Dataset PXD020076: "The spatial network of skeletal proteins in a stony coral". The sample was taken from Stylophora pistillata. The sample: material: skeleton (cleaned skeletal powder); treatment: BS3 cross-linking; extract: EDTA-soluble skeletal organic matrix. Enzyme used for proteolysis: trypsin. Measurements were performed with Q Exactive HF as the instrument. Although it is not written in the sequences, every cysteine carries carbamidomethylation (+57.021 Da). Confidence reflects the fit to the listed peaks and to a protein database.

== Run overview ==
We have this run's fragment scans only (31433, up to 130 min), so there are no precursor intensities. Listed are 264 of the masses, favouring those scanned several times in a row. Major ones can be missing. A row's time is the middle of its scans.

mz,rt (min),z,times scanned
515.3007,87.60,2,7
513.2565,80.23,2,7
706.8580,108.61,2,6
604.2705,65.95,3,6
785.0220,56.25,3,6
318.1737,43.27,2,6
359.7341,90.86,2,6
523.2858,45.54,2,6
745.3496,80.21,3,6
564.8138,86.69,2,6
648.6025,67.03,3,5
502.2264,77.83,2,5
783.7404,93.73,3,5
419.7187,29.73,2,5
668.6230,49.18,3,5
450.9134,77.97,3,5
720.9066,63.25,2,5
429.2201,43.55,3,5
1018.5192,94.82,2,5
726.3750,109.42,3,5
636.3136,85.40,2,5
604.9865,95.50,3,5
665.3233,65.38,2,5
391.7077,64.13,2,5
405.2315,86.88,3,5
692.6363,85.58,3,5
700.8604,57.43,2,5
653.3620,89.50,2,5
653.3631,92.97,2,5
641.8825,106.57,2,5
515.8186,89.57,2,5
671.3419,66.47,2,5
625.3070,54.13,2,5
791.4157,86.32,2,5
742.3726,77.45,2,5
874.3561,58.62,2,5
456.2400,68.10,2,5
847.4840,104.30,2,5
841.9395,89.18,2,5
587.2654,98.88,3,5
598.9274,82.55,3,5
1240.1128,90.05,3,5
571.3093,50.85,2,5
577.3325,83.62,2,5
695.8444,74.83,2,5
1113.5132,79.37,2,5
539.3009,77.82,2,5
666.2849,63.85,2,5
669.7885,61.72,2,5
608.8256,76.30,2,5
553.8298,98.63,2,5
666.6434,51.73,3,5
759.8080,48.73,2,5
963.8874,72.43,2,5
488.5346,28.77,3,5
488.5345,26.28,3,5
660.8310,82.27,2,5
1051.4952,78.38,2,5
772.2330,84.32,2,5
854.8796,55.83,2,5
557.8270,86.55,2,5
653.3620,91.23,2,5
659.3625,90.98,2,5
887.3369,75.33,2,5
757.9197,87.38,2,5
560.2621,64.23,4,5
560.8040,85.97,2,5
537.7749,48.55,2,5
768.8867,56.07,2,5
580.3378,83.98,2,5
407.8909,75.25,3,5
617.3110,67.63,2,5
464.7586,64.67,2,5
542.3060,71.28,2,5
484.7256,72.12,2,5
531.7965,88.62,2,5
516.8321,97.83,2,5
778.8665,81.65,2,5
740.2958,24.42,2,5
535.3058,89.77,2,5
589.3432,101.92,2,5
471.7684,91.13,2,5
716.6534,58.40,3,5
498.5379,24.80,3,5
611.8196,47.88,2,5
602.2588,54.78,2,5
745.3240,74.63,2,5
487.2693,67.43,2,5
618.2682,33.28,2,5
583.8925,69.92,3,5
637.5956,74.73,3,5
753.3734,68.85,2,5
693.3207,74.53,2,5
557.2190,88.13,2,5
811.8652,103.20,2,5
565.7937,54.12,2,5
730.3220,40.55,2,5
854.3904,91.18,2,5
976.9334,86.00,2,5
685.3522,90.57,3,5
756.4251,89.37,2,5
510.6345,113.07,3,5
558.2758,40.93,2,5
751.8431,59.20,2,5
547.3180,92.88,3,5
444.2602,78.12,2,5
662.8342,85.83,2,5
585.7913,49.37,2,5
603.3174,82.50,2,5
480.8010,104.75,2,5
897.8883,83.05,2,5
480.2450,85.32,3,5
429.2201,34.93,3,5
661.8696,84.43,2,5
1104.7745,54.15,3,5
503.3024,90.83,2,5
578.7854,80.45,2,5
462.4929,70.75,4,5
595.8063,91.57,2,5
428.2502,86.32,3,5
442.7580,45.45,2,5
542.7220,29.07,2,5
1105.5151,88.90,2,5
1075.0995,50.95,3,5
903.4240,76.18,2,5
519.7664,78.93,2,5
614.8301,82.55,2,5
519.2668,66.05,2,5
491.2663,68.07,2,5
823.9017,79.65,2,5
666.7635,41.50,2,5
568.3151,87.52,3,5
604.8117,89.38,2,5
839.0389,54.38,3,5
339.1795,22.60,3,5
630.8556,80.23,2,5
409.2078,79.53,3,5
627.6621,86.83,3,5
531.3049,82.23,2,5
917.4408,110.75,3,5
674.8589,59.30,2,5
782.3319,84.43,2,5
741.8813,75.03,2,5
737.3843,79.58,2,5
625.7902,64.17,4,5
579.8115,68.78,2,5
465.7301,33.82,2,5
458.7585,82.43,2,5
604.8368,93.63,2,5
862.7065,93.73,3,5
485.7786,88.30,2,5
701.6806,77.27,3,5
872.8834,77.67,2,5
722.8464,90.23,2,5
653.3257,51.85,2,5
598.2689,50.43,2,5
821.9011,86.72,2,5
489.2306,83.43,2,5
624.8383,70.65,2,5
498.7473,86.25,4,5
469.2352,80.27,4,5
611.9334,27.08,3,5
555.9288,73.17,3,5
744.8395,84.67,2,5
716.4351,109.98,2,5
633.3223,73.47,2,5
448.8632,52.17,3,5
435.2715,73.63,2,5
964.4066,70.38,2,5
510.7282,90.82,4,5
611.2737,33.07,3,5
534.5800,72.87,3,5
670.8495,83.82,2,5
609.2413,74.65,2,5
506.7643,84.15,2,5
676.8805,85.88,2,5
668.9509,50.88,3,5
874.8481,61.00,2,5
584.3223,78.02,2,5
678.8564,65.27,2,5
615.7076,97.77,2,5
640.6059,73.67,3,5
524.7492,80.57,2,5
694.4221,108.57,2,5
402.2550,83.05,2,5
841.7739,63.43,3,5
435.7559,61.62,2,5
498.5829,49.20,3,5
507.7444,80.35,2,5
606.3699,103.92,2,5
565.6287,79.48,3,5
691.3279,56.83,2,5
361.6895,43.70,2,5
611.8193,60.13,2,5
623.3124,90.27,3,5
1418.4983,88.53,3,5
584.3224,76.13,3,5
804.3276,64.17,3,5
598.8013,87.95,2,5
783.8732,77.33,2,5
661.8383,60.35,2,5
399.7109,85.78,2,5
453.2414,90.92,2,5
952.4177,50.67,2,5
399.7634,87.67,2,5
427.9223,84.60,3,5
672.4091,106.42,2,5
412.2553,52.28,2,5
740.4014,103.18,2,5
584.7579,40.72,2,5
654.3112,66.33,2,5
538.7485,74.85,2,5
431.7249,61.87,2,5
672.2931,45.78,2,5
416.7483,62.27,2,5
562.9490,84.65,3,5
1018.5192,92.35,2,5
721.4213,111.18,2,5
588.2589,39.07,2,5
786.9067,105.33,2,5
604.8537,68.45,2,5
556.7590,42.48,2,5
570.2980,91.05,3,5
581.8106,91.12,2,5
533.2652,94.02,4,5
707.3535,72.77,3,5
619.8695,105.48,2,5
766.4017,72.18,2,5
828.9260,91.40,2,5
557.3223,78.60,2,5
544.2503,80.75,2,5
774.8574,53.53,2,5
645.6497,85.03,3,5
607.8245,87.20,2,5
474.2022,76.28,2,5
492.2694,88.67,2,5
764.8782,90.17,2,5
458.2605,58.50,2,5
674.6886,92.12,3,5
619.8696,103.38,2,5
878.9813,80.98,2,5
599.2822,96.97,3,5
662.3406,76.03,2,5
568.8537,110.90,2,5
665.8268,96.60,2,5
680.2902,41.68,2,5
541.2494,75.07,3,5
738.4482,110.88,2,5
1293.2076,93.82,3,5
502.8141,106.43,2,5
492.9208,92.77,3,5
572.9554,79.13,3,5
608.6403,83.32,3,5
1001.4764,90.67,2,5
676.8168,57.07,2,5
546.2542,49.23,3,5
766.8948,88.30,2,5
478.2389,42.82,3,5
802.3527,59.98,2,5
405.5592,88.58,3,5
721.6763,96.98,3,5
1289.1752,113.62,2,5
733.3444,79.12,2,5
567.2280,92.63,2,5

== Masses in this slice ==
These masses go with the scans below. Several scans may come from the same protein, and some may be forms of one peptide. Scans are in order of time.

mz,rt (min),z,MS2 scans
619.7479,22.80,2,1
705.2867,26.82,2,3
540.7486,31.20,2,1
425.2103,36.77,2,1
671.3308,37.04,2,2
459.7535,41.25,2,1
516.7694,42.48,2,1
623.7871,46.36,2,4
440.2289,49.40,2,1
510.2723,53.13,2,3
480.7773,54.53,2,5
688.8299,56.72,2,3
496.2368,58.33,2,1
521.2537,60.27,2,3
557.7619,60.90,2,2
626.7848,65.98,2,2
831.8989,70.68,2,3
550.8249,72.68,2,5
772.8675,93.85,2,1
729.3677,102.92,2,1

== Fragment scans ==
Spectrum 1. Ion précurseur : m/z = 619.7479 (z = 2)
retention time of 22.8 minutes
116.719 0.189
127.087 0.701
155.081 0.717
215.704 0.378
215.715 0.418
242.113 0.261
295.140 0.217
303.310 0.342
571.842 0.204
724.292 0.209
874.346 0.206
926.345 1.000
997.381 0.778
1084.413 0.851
Interpretation: GPSASDCQTCR, probability 0.90
Explained peaks:
116.719 0.189 unknown
127.087 0.701 a2
155.081 0.717 b2
215.704 0.378 unknown
215.715 0.418 unknown
242.113 0.261 b3
295.140 0.217 b4-H2O
303.310 0.342 unknown
571.842 0.204 unknown
724.292 0.209 y5
874.346 0.206 unknown
926.345 1.000 y7
997.381 0.778 y8
1084.413 0.851 y9

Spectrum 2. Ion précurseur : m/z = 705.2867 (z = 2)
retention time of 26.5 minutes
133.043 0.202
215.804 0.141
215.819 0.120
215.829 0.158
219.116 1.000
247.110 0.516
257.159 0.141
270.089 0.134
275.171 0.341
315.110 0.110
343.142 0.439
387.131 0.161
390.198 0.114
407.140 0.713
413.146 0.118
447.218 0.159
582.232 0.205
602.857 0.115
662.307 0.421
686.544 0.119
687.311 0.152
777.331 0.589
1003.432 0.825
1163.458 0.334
Interpretation: M[+15.9949]VCPEN[+0.9840]GGTGN[+0.9840]GAK, probability 0.99
Explained peaks:
133.043 0.202 C(cam) immonium
215.804 0.141 unknown
215.819 0.120 unknown
215.829 0.158 unknown
219.116 1.000 a2
247.110 0.516 b2
257.159 0.141 y3-H2O
270.089 0.134 unknown
275.171 0.341 y3
315.110 0.110 unknown
343.142 0.439 b3-CH4SO
387.131 0.161 internal-CPE
390.198 0.114 y4
407.140 0.713 b3
413.146 0.118 unknown
447.218 0.159 y5
582.232 0.205 y12 2+
602.857 0.115 unknown
662.307 0.421 y8
686.544 0.119 unknown
687.311 0.152 unknown
777.331 0.589 y9
1003.432 0.825 y11
1163.458 0.334 y12

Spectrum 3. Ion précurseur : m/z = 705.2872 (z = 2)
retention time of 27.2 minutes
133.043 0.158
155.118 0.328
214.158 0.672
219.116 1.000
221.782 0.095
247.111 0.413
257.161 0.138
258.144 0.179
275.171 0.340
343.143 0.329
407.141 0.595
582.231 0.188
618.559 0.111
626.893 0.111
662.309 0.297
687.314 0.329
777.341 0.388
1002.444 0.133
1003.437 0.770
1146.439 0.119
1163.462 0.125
The same precursor as scan 2. The peaks in common include scan 2's b2, b3, y3, y8, y9, y11, y12 and y12 2+.
Interpretation: M[+15.9949]VCPEN[+0.9840]GGTGN[+0.9840]GAK, probability 0.90
Explained peaks:
133.043 0.158 C(cam) immonium
155.118 0.328 unknown
214.158 0.672 unknown
219.116 1.000 a2
221.782 0.095 unknown
247.111 0.413 b2
257.161 0.138 y3-H2O
258.144 0.179 y3-NH3
275.171 0.340 y3
343.143 0.329 b3-CH4SO
407.141 0.595 b3
582.231 0.188 y12 2+
618.559 0.111 unknown
626.893 0.111 unknown
662.309 0.297 y8
687.314 0.329 unknown
777.341 0.388 y9
1002.444 0.133 unknown
1003.437 0.770 y11
1146.439 0.119 y12-NH3
1163.462 0.125 y12

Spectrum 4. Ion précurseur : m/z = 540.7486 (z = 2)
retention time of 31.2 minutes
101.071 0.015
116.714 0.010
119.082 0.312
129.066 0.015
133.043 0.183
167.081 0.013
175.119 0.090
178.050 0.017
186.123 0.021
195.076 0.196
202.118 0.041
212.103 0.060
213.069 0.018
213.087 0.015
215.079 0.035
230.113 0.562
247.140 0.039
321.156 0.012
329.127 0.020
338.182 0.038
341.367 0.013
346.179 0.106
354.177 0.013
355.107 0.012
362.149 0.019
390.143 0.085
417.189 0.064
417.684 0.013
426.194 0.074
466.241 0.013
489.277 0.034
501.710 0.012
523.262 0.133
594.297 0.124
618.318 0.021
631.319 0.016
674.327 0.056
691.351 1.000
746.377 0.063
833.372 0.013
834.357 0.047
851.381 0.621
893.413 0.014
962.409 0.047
Interpretation: TQCPAGQYR, probability 0.99
Explained peaks:
101.071 0.015 Q immonium
116.714 0.010 unknown
119.082 0.312 unknown
129.066 0.015 internal-AG
133.043 0.183 C(cam) immonium
167.081 0.013 unknown
175.119 0.090 y1
178.050 0.017 unknown
186.123 0.021 unknown
195.076 0.196 unknown
202.118 0.041 a2
212.103 0.060 b2-H2O
213.069 0.018 unknown
213.087 0.015 b2-NH3
215.079 0.035 unknown
230.113 0.562 b2
247.140 0.039 unknown
321.156 0.012 y2-NH3
329.127 0.020 internal-CPA
338.182 0.038 y2
341.367 0.013 unknown
346.179 0.106 y6 2+
354.177 0.013 internal-PAGQ
355.107 0.012 unknown
362.149 0.019 a3
390.143 0.085 b3
417.189 0.064 unknown
417.684 0.013 y7-NH3 2+
426.194 0.074 y7 2+
466.241 0.013 y3
489.277 0.034 unknown
501.710 0.012 unknown
523.262 0.133 y4
594.297 0.124 y5
618.318 0.021 unknown
631.319 0.016 unknown
674.327 0.056 y6-NH3
691.351 1.000 y6
746.377 0.063 unknown
833.372 0.013 unknown
834.357 0.047 y7-NH3
851.381 0.621 y7
893.413 0.014 unknown
962.409 0.047 y8-NH3

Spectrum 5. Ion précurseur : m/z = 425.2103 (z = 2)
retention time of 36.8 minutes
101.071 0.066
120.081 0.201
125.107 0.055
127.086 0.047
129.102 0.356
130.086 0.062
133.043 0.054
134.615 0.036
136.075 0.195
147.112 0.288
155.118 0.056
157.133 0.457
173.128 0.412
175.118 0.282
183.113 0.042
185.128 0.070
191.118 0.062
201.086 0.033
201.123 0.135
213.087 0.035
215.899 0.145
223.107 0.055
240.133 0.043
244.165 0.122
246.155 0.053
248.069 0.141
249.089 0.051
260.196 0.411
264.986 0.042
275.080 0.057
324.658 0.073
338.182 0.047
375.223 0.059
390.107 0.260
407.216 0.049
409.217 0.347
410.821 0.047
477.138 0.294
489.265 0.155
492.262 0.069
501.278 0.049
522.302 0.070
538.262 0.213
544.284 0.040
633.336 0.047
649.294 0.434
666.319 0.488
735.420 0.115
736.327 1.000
Interpretation: LSCNDLK, probability 0.99
Explained peaks:
101.071 0.066 unknown
120.081 0.201 unknown
125.107 0.055 unknown
127.086 0.047 unknown
129.102 0.356 y1-H2O
130.086 0.062 y1-NH3
133.043 0.054 C(cam) immonium
134.615 0.036 unknown
136.075 0.195 unknown
147.112 0.288 y1
155.118 0.056 unknown
157.133 0.457 unknown
173.128 0.412 a2
175.118 0.282 unknown
183.113 0.042 b2-H2O
185.128 0.070 unknown
191.118 0.062 unknown
201.086 0.033 unknown
201.123 0.135 b2
213.087 0.035 unknown
215.899 0.145 unknown
223.107 0.055 unknown
240.133 0.043 unknown
244.165 0.122 unknown
246.155 0.053 unknown
248.069 0.141 unknown
249.089 0.051 unknown
260.196 0.411 y2
264.986 0.042 unknown
275.080 0.057 unknown
324.658 0.073 unknown
338.182 0.047 unknown
375.223 0.059 y3
390.107 0.260 internal-CND
407.216 0.049 unknown
409.217 0.347 unknown
410.821 0.047 unknown
477.138 0.294 internal-SCND
489.265 0.155 y4
492.262 0.069 unknown
501.278 0.049 unknown
522.302 0.070 unknown
538.262 0.213 unknown
544.284 0.040 unknown
633.336 0.047 unknown
649.294 0.434 y5
666.319 0.488 unknown
735.420 0.115 unknown
736.327 1.000 y6

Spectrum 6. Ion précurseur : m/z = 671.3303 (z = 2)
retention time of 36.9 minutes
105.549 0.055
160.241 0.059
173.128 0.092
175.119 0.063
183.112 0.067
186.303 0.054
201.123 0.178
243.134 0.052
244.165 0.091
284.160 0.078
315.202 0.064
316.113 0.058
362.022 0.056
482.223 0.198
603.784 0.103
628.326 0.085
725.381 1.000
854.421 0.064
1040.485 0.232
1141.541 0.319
Interpretation: VTTGEEPPSEAPK, probability 0.99
Explained peaks:
105.549 0.055 unknown
160.241 0.059 unknown
173.128 0.092 a2
175.119 0.063 unknown
183.112 0.067 b2-H2O
186.303 0.054 unknown
201.123 0.178 b2
243.134 0.052 unknown
244.165 0.091 y2
284.160 0.078 b3-H2O
315.202 0.064 y3
316.113 0.058 internal-GEE
362.022 0.056 unknown
482.223 0.198 internal-PPSEA
603.784 0.103 unknown
628.326 0.085 y6
725.381 1.000 y7
854.421 0.064 y8
1040.485 0.232 y10
1141.541 0.319 y11

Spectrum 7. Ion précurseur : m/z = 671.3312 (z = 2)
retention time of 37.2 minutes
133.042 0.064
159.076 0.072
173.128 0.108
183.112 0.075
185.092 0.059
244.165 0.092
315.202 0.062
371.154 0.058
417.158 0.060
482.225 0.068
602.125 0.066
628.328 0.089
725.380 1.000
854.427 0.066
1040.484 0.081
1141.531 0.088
Same precursor as scan 6 and at about the same time. Recurring here: scan 6's y2, y3, y6, y7, y8, y10 and y11.
Interpretation: VTTGEEPPSEAPK, probability 0.99
Explained peaks:
133.042 0.064 unknown
159.076 0.072 internal-TG
173.128 0.108 a2
183.112 0.075 b2-H2O
185.092 0.059 internal-PS
244.165 0.092 y2
315.202 0.062 y3
371.154 0.058 unknown
417.158 0.060 internal-TGEE
482.225 0.068 internal-PPSEA
602.125 0.066 unknown
628.328 0.089 y6
725.380 1.000 y7
854.427 0.066 y8
1040.484 0.081 y10
1141.531 0.088 y11

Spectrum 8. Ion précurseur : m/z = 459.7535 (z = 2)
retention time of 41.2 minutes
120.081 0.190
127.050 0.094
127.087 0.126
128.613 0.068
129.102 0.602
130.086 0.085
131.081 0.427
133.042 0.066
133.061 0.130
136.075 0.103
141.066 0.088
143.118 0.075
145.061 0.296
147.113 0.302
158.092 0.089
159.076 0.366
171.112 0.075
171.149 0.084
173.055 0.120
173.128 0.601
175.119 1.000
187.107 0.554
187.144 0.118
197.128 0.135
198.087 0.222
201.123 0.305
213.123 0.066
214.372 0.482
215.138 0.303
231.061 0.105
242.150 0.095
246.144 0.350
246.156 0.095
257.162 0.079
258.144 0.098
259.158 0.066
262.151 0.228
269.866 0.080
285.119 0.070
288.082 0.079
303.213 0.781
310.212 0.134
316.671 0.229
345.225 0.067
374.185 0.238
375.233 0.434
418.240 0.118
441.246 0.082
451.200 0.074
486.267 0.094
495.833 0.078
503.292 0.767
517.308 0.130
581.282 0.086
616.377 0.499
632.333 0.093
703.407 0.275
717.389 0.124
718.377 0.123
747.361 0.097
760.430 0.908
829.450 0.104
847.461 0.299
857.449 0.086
Interpretation: ASGSLQISR, probability 0.99
Explained peaks:
120.081 0.190 unknown
127.050 0.094 internal-SG-H2O
127.087 0.126 unknown
128.613 0.068 unknown
129.102 0.602 unknown
130.086 0.085 unknown
131.081 0.427 a2
133.042 0.066 unknown
133.061 0.130 unknown
136.075 0.103 unknown
141.066 0.088 b2-H2O
143.118 0.075 unknown
145.061 0.296 internal-SG
147.113 0.302 unknown
158.092 0.089 y1-NH3
159.076 0.366 b2
171.112 0.075 unknown
171.149 0.084 unknown
173.055 0.120 unknown
173.128 0.601 internal-SL-CO
175.119 1.000 y1
187.107 0.554 unknown
187.144 0.118 unknown
197.128 0.135 unknown
198.087 0.222 b3-H2O
201.123 0.305 internal-SL
213.123 0.066 unknown
214.372 0.482 unknown
215.138 0.303 unknown
231.061 0.105 unknown
242.150 0.095 internal-LQ
246.144 0.350 unknown
246.156 0.095 unknown
257.162 0.079 unknown
258.144 0.098 internal-GSL
259.158 0.066 unknown
262.151 0.228 y2
269.866 0.080 unknown
285.119 0.070 b4-H2O
288.082 0.079 unknown
303.213 0.781 unknown
310.212 0.134 unknown
316.671 0.229 unknown
345.225 0.067 unknown
374.185 0.238 unknown
375.233 0.434 y3
418.240 0.118 unknown
441.246 0.082 unknown
451.200 0.074 unknown
486.267 0.094 y4-NH3
495.833 0.078 unknown
503.292 0.767 y4
517.308 0.130 unknown
581.282 0.086 unknown
616.377 0.499 y5
632.333 0.093 unknown
703.407 0.275 y6
717.389 0.124 unknown
718.377 0.123 unknown
747.361 0.097 unknown
760.430 0.908 y7
829.450 0.104 y8-H2O
847.461 0.299 y8
857.449 0.086 unknown

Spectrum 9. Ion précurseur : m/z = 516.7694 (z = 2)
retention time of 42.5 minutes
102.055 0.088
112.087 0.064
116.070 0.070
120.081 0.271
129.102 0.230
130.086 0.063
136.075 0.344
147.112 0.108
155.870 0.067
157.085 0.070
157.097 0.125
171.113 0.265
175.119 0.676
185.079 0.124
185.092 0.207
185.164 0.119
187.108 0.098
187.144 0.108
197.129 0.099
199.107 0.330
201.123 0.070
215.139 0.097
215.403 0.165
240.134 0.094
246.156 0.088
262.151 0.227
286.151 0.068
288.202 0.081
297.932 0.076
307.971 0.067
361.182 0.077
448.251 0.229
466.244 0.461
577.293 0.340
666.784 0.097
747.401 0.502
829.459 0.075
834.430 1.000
Interpretation: TPSGLESVSR, probability 0.99
Explained peaks:
102.055 0.088 E immonium
112.087 0.064 R-NH3 immonium
116.070 0.070 unknown
120.081 0.271 unknown
129.102 0.230 unknown
130.086 0.063 unknown
136.075 0.344 unknown
147.112 0.108 unknown
155.870 0.067 unknown
157.085 0.070 unknown
157.097 0.125 internal-PS-CO
171.113 0.265 a2
175.119 0.676 y1
185.079 0.124 unknown
185.092 0.207 internal-PS
185.164 0.119 unknown
187.108 0.098 internal-SV
187.144 0.108 unknown
197.129 0.099 unknown
199.107 0.330 b2
201.123 0.070 unknown
215.139 0.097 unknown
215.403 0.165 unknown
240.134 0.094 unknown
246.156 0.088 unknown
262.151 0.227 y2
286.151 0.068 unknown
288.202 0.081 unknown
297.932 0.076 unknown
307.971 0.067 unknown
361.182 0.077 unknown
448.251 0.229 y4
466.244 0.461 y9 2+
577.293 0.340 y5
666.784 0.097 unknown
747.401 0.502 y7
829.459 0.075 unknown
834.430 1.000 y8

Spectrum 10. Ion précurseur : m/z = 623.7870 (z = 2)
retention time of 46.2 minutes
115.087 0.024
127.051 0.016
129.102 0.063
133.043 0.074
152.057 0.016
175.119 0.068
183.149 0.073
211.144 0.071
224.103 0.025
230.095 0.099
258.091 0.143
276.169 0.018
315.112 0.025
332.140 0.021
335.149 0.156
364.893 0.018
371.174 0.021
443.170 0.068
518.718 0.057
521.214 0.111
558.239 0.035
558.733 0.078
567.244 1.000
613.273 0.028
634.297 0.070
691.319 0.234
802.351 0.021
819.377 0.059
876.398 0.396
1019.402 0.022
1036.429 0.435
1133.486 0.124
Interpretation: IPCGQGLGECR, probability 0.99
Explained peaks:
115.087 0.024 unknown
127.051 0.016 unknown
129.102 0.063 unknown
133.043 0.074 C(cam) immonium
152.057 0.016 unknown
175.119 0.068 y1
183.149 0.073 a2
211.144 0.071 b2
224.103 0.025 unknown
230.095 0.099 internal-PC-CO
258.091 0.143 internal-PC
276.169 0.018 unknown
315.112 0.025 internal-PCG
332.140 0.021 unknown
335.149 0.156 y2
364.893 0.018 unknown
371.174 0.021 b3
443.170 0.068 internal-PCGQ
518.718 0.057 y9 2+
521.214 0.111 y4
558.239 0.035 y10-H2O 2+
558.733 0.078 y10-NH3 2+
567.244 1.000 y10 2+
613.273 0.028 b6
634.297 0.070 y5
691.319 0.234 y6
802.351 0.021 y7-NH3
819.377 0.059 y7
876.398 0.396 y8
1019.402 0.022 y9-NH3
1036.429 0.435 y9
1133.486 0.124 y10

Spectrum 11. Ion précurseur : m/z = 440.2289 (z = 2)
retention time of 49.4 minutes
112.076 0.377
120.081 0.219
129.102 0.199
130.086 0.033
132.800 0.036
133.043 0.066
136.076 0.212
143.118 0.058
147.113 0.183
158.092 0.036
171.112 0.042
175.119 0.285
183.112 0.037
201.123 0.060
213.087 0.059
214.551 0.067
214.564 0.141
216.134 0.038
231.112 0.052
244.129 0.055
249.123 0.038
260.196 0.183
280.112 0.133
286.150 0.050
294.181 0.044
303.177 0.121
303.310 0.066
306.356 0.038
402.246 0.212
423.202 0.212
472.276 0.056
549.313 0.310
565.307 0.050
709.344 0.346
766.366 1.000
Interpretation: IGCFVQR, probability 0.99
Explained peaks:
112.076 0.377 unknown
120.081 0.219 F immonium
129.102 0.199 unknown
130.086 0.033 unknown
132.800 0.036 unknown
133.043 0.066 C(cam) immonium
136.076 0.212 unknown
143.118 0.058 a2
147.113 0.183 unknown
158.092 0.036 y1-NH3
171.112 0.042 b2
175.119 0.285 y1
183.112 0.037 unknown
201.123 0.060 unknown
213.087 0.059 unknown
214.551 0.067 unknown
214.564 0.141 unknown
216.134 0.038 unknown
231.112 0.052 unknown
244.129 0.055 unknown
249.123 0.038 unknown
260.196 0.183 unknown
280.112 0.133 unknown
286.150 0.050 y2-NH3
294.181 0.044 unknown
303.177 0.121 y2
303.310 0.066 unknown
306.356 0.038 unknown
402.246 0.212 y3
423.202 0.212 unknown
472.276 0.056 unknown
549.313 0.310 y4
565.307 0.050 unknown
709.344 0.346 y5
766.366 1.000 y6

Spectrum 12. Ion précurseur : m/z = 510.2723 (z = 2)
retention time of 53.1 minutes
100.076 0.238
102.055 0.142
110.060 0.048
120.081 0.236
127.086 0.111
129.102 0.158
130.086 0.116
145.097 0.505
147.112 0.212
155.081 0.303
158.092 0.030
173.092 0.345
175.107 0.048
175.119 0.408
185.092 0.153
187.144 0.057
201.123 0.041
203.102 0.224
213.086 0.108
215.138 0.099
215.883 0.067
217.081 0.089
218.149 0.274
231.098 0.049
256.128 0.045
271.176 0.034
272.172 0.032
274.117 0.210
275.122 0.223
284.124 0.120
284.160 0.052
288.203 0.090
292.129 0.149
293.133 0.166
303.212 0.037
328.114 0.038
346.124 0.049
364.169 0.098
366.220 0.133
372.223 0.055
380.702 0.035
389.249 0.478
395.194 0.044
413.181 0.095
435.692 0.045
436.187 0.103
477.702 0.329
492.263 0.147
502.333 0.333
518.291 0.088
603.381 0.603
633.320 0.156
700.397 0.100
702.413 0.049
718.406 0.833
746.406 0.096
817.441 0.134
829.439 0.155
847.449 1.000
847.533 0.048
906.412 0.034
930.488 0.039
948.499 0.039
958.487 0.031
Interpretation: ATEDTITLR, probability 0.99
Explained peaks:
100.076 0.238 unknown
102.055 0.142 E immonium
110.060 0.048 unknown
120.081 0.236 unknown
127.086 0.111 unknown
129.102 0.158 unknown
130.086 0.116 unknown
145.097 0.505 a2
147.112 0.212 unknown
155.081 0.303 b2-H2O
158.092 0.030 y1-NH3
173.092 0.345 b2
175.107 0.048 unknown
175.119 0.408 y1
185.092 0.153 unknown
187.144 0.057 internal-TI-CO
201.123 0.041 unknown
203.102 0.224 internal-TE-CO
213.086 0.108 internal-TE-H2O
215.138 0.099 internal-TI
215.883 0.067 unknown
217.081 0.089 internal-DT
218.149 0.274 unknown
231.098 0.049 internal-TE
256.128 0.045 unknown
271.176 0.034 y2-NH3
272.172 0.032 unknown
274.117 0.210 unknown
275.122 0.223 unknown
284.124 0.120 b3-H2O
284.160 0.052 unknown
288.203 0.090 y2
292.129 0.149 unknown
293.133 0.166 unknown
303.212 0.037 unknown
328.114 0.038 internal-TED-H2O
346.124 0.049 internal-TED
364.169 0.098 unknown
366.220 0.133 unknown
372.223 0.055 y3-NH3
380.702 0.035 unknown
389.249 0.478 y3
395.194 0.044 unknown
413.181 0.095 unknown
435.692 0.045 unknown
436.187 0.103 unknown
477.702 0.329 unknown
492.263 0.147 unknown
502.333 0.333 y4
518.291 0.088 unknown
603.381 0.603 y5
633.320 0.156 unknown
700.397 0.100 y6-H2O
702.413 0.049 unknown
718.406 0.833 y6
746.406 0.096 unknown
817.441 0.134 unknown
829.439 0.155 y7-H2O
847.449 1.000 y7
847.533 0.048 unknown
906.412 0.034 unknown
930.488 0.039 y8-H2O
948.499 0.039 y8
958.487 0.031 unknown

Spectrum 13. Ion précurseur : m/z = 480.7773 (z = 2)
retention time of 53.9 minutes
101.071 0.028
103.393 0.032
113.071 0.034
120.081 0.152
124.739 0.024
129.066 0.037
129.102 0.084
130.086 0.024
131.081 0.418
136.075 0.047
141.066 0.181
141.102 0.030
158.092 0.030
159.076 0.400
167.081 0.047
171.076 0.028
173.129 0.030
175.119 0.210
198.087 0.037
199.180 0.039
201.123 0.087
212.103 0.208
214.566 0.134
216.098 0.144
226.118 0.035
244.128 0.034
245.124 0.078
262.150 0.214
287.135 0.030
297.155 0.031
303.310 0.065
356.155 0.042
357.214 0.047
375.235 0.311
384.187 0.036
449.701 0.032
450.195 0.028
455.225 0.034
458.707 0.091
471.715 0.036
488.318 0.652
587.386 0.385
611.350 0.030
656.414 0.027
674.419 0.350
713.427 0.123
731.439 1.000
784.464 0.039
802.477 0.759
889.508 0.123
Interpretation: ASAGSVLISR, probability 0.99
Explained peaks:
101.071 0.028 internal-AG-CO
103.393 0.032 unknown
113.071 0.034 unknown
120.081 0.152 unknown
124.739 0.024 unknown
129.066 0.037 internal-AG
129.102 0.084 unknown
130.086 0.024 unknown
131.081 0.418 a2
136.075 0.047 unknown
141.066 0.181 b2-H2O
141.102 0.030 unknown
158.092 0.030 y1-NH3
159.076 0.400 b2
167.081 0.047 unknown
171.076 0.028 unknown
173.129 0.030 internal-IS-CO
175.119 0.210 y1
198.087 0.037 internal-SAG-H2O
199.180 0.039 unknown
201.123 0.087 internal-IS
212.103 0.208 b3-H2O
214.566 0.134 unknown
216.098 0.144 internal-SAG
226.118 0.035 internal-GSV-H2O
244.128 0.034 internal-GSV
245.124 0.078 y2-NH3
262.150 0.214 y2
287.135 0.030 b4
297.155 0.031 unknown
303.310 0.065 unknown
356.155 0.042 b5-H2O
357.214 0.047 y7-H2O 2+
375.235 0.311 y3
384.187 0.036 unknown
449.701 0.032 unknown
450.195 0.028 unknown
455.225 0.034 b6-H2O
458.707 0.091 unknown
471.715 0.036 unknown
488.318 0.652 y4
587.386 0.385 y5
611.350 0.030 unknown
656.414 0.027 y6-H2O
674.419 0.350 y6
713.427 0.123 y7-H2O
731.439 1.000 y7
784.464 0.039 y8-H2O
802.477 0.759 y8
889.508 0.123 y9

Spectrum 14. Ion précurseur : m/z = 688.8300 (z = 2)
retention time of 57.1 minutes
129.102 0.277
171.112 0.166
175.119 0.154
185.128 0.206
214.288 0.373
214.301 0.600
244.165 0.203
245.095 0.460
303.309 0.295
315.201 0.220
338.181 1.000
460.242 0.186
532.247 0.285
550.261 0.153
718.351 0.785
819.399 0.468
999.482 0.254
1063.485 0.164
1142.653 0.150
Interpretation: LAEPM[+15.9949]TPAPDYR, probability 0.98
Explained peaks:
129.102 0.277 unknown
171.112 0.166 unknown
175.119 0.154 y1
185.128 0.206 b2
214.288 0.373 unknown
214.301 0.600 unknown
244.165 0.203 unknown
245.095 0.460 internal-PM[+15.9949]
303.309 0.295 unknown
315.201 0.220 unknown
338.181 1.000 y2
460.242 0.186 unknown
532.247 0.285 y9 2+
550.261 0.153 y4
718.351 0.785 y6
819.399 0.468 y7
999.482 0.254 y9-CH4SO
1063.485 0.164 y9
1142.653 0.150 unknown

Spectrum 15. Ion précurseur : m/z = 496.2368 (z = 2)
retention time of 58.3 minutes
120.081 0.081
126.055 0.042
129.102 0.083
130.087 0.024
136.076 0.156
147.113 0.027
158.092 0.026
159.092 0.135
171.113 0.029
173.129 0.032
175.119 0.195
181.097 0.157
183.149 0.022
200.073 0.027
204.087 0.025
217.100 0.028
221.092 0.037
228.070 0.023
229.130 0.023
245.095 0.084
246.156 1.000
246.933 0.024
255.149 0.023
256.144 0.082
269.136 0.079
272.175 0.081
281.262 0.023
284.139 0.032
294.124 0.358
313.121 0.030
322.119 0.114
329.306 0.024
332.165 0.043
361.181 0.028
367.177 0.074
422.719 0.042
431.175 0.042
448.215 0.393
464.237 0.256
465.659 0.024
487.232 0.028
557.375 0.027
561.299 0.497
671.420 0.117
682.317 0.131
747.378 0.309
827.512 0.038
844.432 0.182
Interpretation: M[+15.9949]PWISDAR, probability 0.99
Explained peaks:
120.081 0.081 unknown
126.055 0.042 unknown
129.102 0.083 unknown
130.087 0.024 unknown
136.076 0.156 unknown
147.113 0.027 unknown
158.092 0.026 y1-NH3
159.092 0.135 W immonium
171.113 0.029 unknown
173.129 0.032 unknown
175.119 0.195 y1
181.097 0.157 b2-CH4SO
183.149 0.022 unknown
200.073 0.027 unknown
204.087 0.025 unknown
217.100 0.028 a2
221.092 0.037 unknown
228.070 0.023 unknown
229.130 0.023 y2-NH3
245.095 0.084 b2
246.156 1.000 y2
246.933 0.024 unknown
255.149 0.023 unknown
256.144 0.082 internal-PW-CO
269.136 0.079 unknown
272.175 0.081 unknown
281.262 0.023 unknown
284.139 0.032 internal-PW
294.124 0.358 unknown
313.121 0.030 unknown
322.119 0.114 unknown
329.306 0.024 unknown
332.165 0.043 unknown
361.181 0.028 y3
367.177 0.074 b3-CH4SO
422.719 0.042 y7 2+
431.175 0.042 b3
448.215 0.393 y4
464.237 0.256 parent-CH4SO 2+
465.659 0.024 unknown
487.232 0.028 parent-H2O 2+
557.375 0.027 unknown
561.299 0.497 y5
671.420 0.117 unknown
682.317 0.131 b6-CH4SO
747.378 0.309 y6
827.512 0.038 unknown
844.432 0.182 y7

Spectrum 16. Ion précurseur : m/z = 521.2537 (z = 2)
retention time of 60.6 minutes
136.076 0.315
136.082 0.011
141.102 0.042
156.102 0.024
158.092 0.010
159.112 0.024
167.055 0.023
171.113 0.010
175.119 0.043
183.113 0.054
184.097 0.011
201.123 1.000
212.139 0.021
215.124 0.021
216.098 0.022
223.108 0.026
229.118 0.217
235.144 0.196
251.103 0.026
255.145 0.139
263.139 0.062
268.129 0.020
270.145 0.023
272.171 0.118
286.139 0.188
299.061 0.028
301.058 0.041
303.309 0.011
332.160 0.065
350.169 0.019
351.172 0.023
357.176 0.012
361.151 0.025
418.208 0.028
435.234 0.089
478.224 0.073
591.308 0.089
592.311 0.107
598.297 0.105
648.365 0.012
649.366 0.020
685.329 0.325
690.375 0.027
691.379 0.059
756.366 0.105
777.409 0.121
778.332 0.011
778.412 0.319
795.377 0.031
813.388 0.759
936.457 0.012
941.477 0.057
Interpretation: DLGASYYPR, probability 0.99
Explained peaks:
136.076 0.315 Y immonium
136.082 0.011 unknown
141.102 0.042 unknown
156.102 0.024 unknown
158.092 0.010 y1-NH3
159.112 0.024 unknown
167.055 0.023 unknown
171.113 0.010 internal-LG
175.119 0.043 y1
183.113 0.054 unknown
184.097 0.011 unknown
201.123 1.000 a2
212.139 0.021 unknown
215.124 0.021 unknown
216.098 0.022 internal-GAS
223.108 0.026 internal-SY-CO
229.118 0.217 b2
235.144 0.196 unknown
251.103 0.026 internal-SY
255.145 0.139 y2-NH3
263.139 0.062 unknown
268.129 0.020 b3-H2O
270.145 0.023 unknown
272.171 0.118 y2
286.139 0.188 b3
299.061 0.028 unknown
301.058 0.041 unknown
303.309 0.011 unknown
332.160 0.065 unknown
350.169 0.019 unknown
351.172 0.023 unknown
357.176 0.012 b4
361.151 0.025 unknown
418.208 0.028 y3-NH3
435.234 0.089 y3
478.224 0.073 unknown
591.308 0.089 unknown
592.311 0.107 unknown
598.297 0.105 y4
648.365 0.012 unknown
649.366 0.020 unknown
685.329 0.325 y5
690.375 0.027 unknown
691.379 0.059 unknown
756.366 0.105 y6
777.409 0.121 unknown
778.332 0.011 unknown
778.412 0.319 unknown
795.377 0.031 y7-H2O
813.388 0.759 y7
936.457 0.012 unknown
941.477 0.057 unknown
Further peaks fit a co-eluting peptide: VYSVLSSRE (2+, m/z 520.27): 263.14 [b2] | 350.17 [b3] | 478.22 [y4] | 591.31 [y5] | 690.38 [y6] | 777.41 [y7]

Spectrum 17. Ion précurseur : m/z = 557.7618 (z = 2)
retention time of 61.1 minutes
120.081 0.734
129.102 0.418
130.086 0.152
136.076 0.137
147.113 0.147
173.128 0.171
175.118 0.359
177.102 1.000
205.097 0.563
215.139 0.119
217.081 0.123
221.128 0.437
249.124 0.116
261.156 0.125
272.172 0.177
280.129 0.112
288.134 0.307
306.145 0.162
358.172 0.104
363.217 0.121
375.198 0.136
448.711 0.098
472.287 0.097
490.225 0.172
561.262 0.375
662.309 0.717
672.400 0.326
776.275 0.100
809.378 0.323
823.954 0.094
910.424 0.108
Interpretation: GFTFTAN[+0.9840]NNK, probability 0.95
Explained peaks:
120.081 0.734 F immonium
129.102 0.418 y1-H2O
130.086 0.152 y1-NH3
136.076 0.137 unknown
147.113 0.147 y1
173.128 0.171 unknown
175.118 0.359 unknown
177.102 1.000 a2
205.097 0.563 b2
215.139 0.119 unknown
217.081 0.123 unknown
221.128 0.437 internal-FT-CO
249.124 0.116 internal-FT
261.156 0.125 y2
272.172 0.177 unknown
280.129 0.112 unknown
288.134 0.307 b3-H2O
306.145 0.162 b3
358.172 0.104 y3-NH3
363.217 0.121 unknown
375.198 0.136 y3
448.711 0.098 unknown
472.287 0.097 unknown
490.225 0.172 y4
561.262 0.375 y5
662.309 0.717 y6
672.400 0.326 unknown
776.275 0.100 unknown
809.378 0.323 y7
823.954 0.094 unknown
910.424 0.108 y8

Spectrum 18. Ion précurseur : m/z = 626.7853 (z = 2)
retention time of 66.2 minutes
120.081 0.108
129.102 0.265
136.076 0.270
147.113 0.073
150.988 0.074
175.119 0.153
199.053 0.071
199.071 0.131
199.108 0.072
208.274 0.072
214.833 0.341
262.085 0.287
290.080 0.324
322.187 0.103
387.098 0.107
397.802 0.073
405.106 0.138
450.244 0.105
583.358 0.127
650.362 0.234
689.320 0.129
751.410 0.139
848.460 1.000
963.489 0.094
Interpretation: CEDPTSLQFR, probability 0.99
Explained peaks:
120.081 0.108 F immonium
129.102 0.265 unknown
136.076 0.270 unknown
147.113 0.073 unknown
150.988 0.074 unknown
175.119 0.153 y1
199.053 0.071 unknown
199.071 0.131 unknown
199.108 0.072 internal-PT
208.274 0.072 unknown
214.833 0.341 unknown
262.085 0.287 a2
290.080 0.324 b2
322.187 0.103 y2
387.098 0.107 b3-H2O
397.802 0.073 unknown
405.106 0.138 b3
450.244 0.105 y3
583.358 0.127 unknown
650.362 0.234 y5
689.320 0.129 unknown
751.410 0.139 y6
848.460 1.000 y7
963.489 0.094 y8

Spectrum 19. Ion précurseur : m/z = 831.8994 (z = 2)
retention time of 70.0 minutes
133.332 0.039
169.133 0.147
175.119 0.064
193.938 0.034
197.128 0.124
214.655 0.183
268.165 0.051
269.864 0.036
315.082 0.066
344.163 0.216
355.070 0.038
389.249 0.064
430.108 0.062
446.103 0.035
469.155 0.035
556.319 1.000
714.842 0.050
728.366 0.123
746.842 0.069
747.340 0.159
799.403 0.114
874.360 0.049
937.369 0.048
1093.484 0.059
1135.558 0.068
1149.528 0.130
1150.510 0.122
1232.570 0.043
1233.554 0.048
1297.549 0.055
Interpretation: unidentified

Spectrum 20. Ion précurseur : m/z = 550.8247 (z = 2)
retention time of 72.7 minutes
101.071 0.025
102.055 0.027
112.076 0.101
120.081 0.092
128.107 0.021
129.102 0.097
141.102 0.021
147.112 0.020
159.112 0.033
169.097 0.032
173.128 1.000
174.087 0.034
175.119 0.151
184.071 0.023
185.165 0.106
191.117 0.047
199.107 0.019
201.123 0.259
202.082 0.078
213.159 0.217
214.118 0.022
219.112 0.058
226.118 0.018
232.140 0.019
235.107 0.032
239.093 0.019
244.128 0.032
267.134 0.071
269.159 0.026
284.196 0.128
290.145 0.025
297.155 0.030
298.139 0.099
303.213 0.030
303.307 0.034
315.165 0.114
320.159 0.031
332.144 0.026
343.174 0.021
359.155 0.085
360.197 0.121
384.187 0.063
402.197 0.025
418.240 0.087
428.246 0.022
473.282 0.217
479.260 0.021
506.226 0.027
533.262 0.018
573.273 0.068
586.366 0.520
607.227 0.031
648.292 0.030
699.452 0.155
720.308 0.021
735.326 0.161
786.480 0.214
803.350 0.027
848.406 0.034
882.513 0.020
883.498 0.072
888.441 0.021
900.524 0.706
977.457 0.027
Interpretation: TVNSILIQGR, probability 0.99
Explained peaks:
101.071 0.025 Q immonium
102.055 0.027 unknown
112.076 0.101 unknown
120.081 0.092 unknown
128.107 0.021 unknown
129.102 0.097 unknown
141.102 0.021 unknown
147.112 0.020 unknown
159.112 0.033 unknown
169.097 0.032 unknown
173.128 1.000 a2
174.087 0.034 internal-NS-CO
175.119 0.151 y1
184.071 0.023 internal-NS-H2O
185.165 0.106 unknown
191.117 0.047 unknown
199.107 0.019 unknown
201.123 0.259 b2
202.082 0.078 internal-NS
213.159 0.217 unknown
214.118 0.022 internal-VN
219.112 0.058 unknown
226.118 0.018 unknown
232.140 0.019 y2
235.107 0.032 unknown
239.093 0.019 unknown
244.128 0.032 unknown
267.134 0.071 unknown
269.159 0.026 unknown
284.196 0.128 unknown
290.145 0.025 unknown
297.155 0.030 b3-H2O
298.139 0.099 b3-NH3
303.213 0.030 unknown
303.307 0.034 unknown
315.165 0.114 b3
320.159 0.031 unknown
332.144 0.026 unknown
343.174 0.021 y3-NH3
359.155 0.085 unknown
360.197 0.121 y3
384.187 0.063 b4-H2O
402.197 0.025 b4
418.240 0.087 unknown
428.246 0.022 internal-NSIL
473.282 0.217 y4
479.260 0.021 unknown
506.226 0.027 unknown
533.262 0.018 unknown
573.273 0.068 unknown
586.366 0.520 y5
607.227 0.031 unknown
648.292 0.030 unknown
699.452 0.155 y6
720.308 0.021 unknown
735.326 0.161 unknown
786.480 0.214 y7
803.350 0.027 unknown
848.406 0.034 unknown
882.513 0.020 y8-H2O
883.498 0.072 y8-NH3
888.441 0.021 unknown
900.524 0.706 y8
977.457 0.027 unknown

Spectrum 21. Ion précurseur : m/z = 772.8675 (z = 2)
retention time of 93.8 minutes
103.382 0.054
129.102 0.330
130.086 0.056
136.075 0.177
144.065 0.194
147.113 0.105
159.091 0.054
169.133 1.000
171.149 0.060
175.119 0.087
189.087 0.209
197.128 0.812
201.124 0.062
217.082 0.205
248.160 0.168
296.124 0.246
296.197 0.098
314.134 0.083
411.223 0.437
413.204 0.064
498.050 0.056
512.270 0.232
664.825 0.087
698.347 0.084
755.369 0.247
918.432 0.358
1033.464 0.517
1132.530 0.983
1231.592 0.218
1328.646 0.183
Interpretation: DTPVVDYGWTYTK, probability 0.99
Explained peaks:
103.382 0.054 unknown
129.102 0.330 y1-H2O
130.086 0.056 y1-NH3
136.075 0.177 Y immonium
144.065 0.194 unknown
147.113 0.105 y1
159.091 0.054 W immonium
169.133 1.000 internal-PV-CO
171.149 0.060 unknown
175.119 0.087 unknown
189.087 0.209 a2
197.128 0.812 internal-PV
201.124 0.062 unknown
217.082 0.205 b2
248.160 0.168 y2
296.124 0.246 b3-H2O
296.197 0.098 internal-PVV
314.134 0.083 b3
411.223 0.437 y3
413.204 0.064 b4
498.050 0.056 unknown
512.270 0.232 b5
664.825 0.087 y11 2+
698.347 0.084 y5
755.369 0.247 y6
918.432 0.358 y7
1033.464 0.517 b9
1132.530 0.983 y9
1231.592 0.218 y10
1328.646 0.183 y11

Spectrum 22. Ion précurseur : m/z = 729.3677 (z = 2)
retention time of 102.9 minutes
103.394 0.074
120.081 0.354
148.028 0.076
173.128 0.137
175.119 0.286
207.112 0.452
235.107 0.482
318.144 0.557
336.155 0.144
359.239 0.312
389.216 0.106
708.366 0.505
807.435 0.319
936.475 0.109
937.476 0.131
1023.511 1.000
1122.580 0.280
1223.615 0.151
Interpretation: SFTVSEVYADALR, probability 0.99
Explained peaks:
103.394 0.074 unknown
120.081 0.354 F immonium
148.028 0.076 unknown
173.128 0.137 unknown
175.119 0.286 y1
207.112 0.452 a2
235.107 0.482 b2
318.144 0.557 b3-H2O
336.155 0.144 b3
359.239 0.312 y3
389.216 0.106 unknown
708.366 0.505 y6
807.435 0.319 y7
936.475 0.109 y8
937.476 0.131 unknown
1023.511 1.000 y9
1122.580 0.280 y10
1223.615 0.151 y11

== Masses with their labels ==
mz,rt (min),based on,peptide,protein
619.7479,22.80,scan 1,GPSASDCQTCR,PC6
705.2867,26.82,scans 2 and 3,M[+15.9949]VCPEN[+0.9840]GGTGN[+0.9840]GAK,ADAM9
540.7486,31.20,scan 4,TQCPAGQYR,PC6
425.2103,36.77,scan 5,LSCNDLK,ADAM9
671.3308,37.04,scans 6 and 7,VTTGEEPPSEAPK,SDK1
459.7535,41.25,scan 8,ASGSLQISR,SDK1
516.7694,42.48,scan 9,TPSGLESVSR,rad50
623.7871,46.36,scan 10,IPCGQGLGECR,Uncharacterized protein (A0A2B4RVF2)
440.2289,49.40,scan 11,IGCFVQR,ADAMTS18
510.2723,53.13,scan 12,ATEDTITLR,Ttn
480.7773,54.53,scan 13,ASAGSVLISR,Zona pellucida-like protein (M1SUP2)
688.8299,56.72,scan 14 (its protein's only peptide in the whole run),LAEPM[+15.9949]TPAPDYR,KIT (rests on one peptide)
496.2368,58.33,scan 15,M[+15.9949]PWISDAR,ADAM9
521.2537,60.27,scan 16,DLGASYYPR,Uncharacterized protein (A0A2B4RVF2)
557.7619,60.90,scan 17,GFTFTAN[+0.9840]NNK,ADAM9
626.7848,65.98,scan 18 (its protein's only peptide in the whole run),CEDPTSLQFR,EFNB1 (rests on one peptide)
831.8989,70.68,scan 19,unlabelled,-
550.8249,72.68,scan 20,TVNSILIQGR,ADAM9
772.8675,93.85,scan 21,DTPVVDYGWTYTK,ADAM9
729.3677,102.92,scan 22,SFTVSEVYADALR,SDK1

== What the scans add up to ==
- Scans 1 and 4: 2 peptides of Proprotein convertase subtilisin/kexin type 5 (PC6, A0A2B4RZI7). These scans cover residues 1002-1012 and 1120-1128 of its 1579 residues.
- Scans 2, 3, 5, 15, 17, 20 and 21: 6 peptides of Disintegrin and metalloproteinase domain-containing protein 9 (ADAM9, A0A2B4RAW4). These scans cover residues 558-571, 693-702, 810-822, 1088-1097, 1121-1128 and 1383-1389 of its 1796 residues.
- Scans 6, 7, 8 and 22: 3 peptides of Protein sidekick-1 (SDK1, A0A2B4RTV5). These scans cover residues 410-418, 854-866 and 1557-1569 of its 2838 residues.
- Scans 10 and 16: 2 peptides of Uncharacterized protein (AWC38_SpisGene13927, A0A2B4RVF2). These scans cover residues 115-123 and 135-145 of its 184 residues.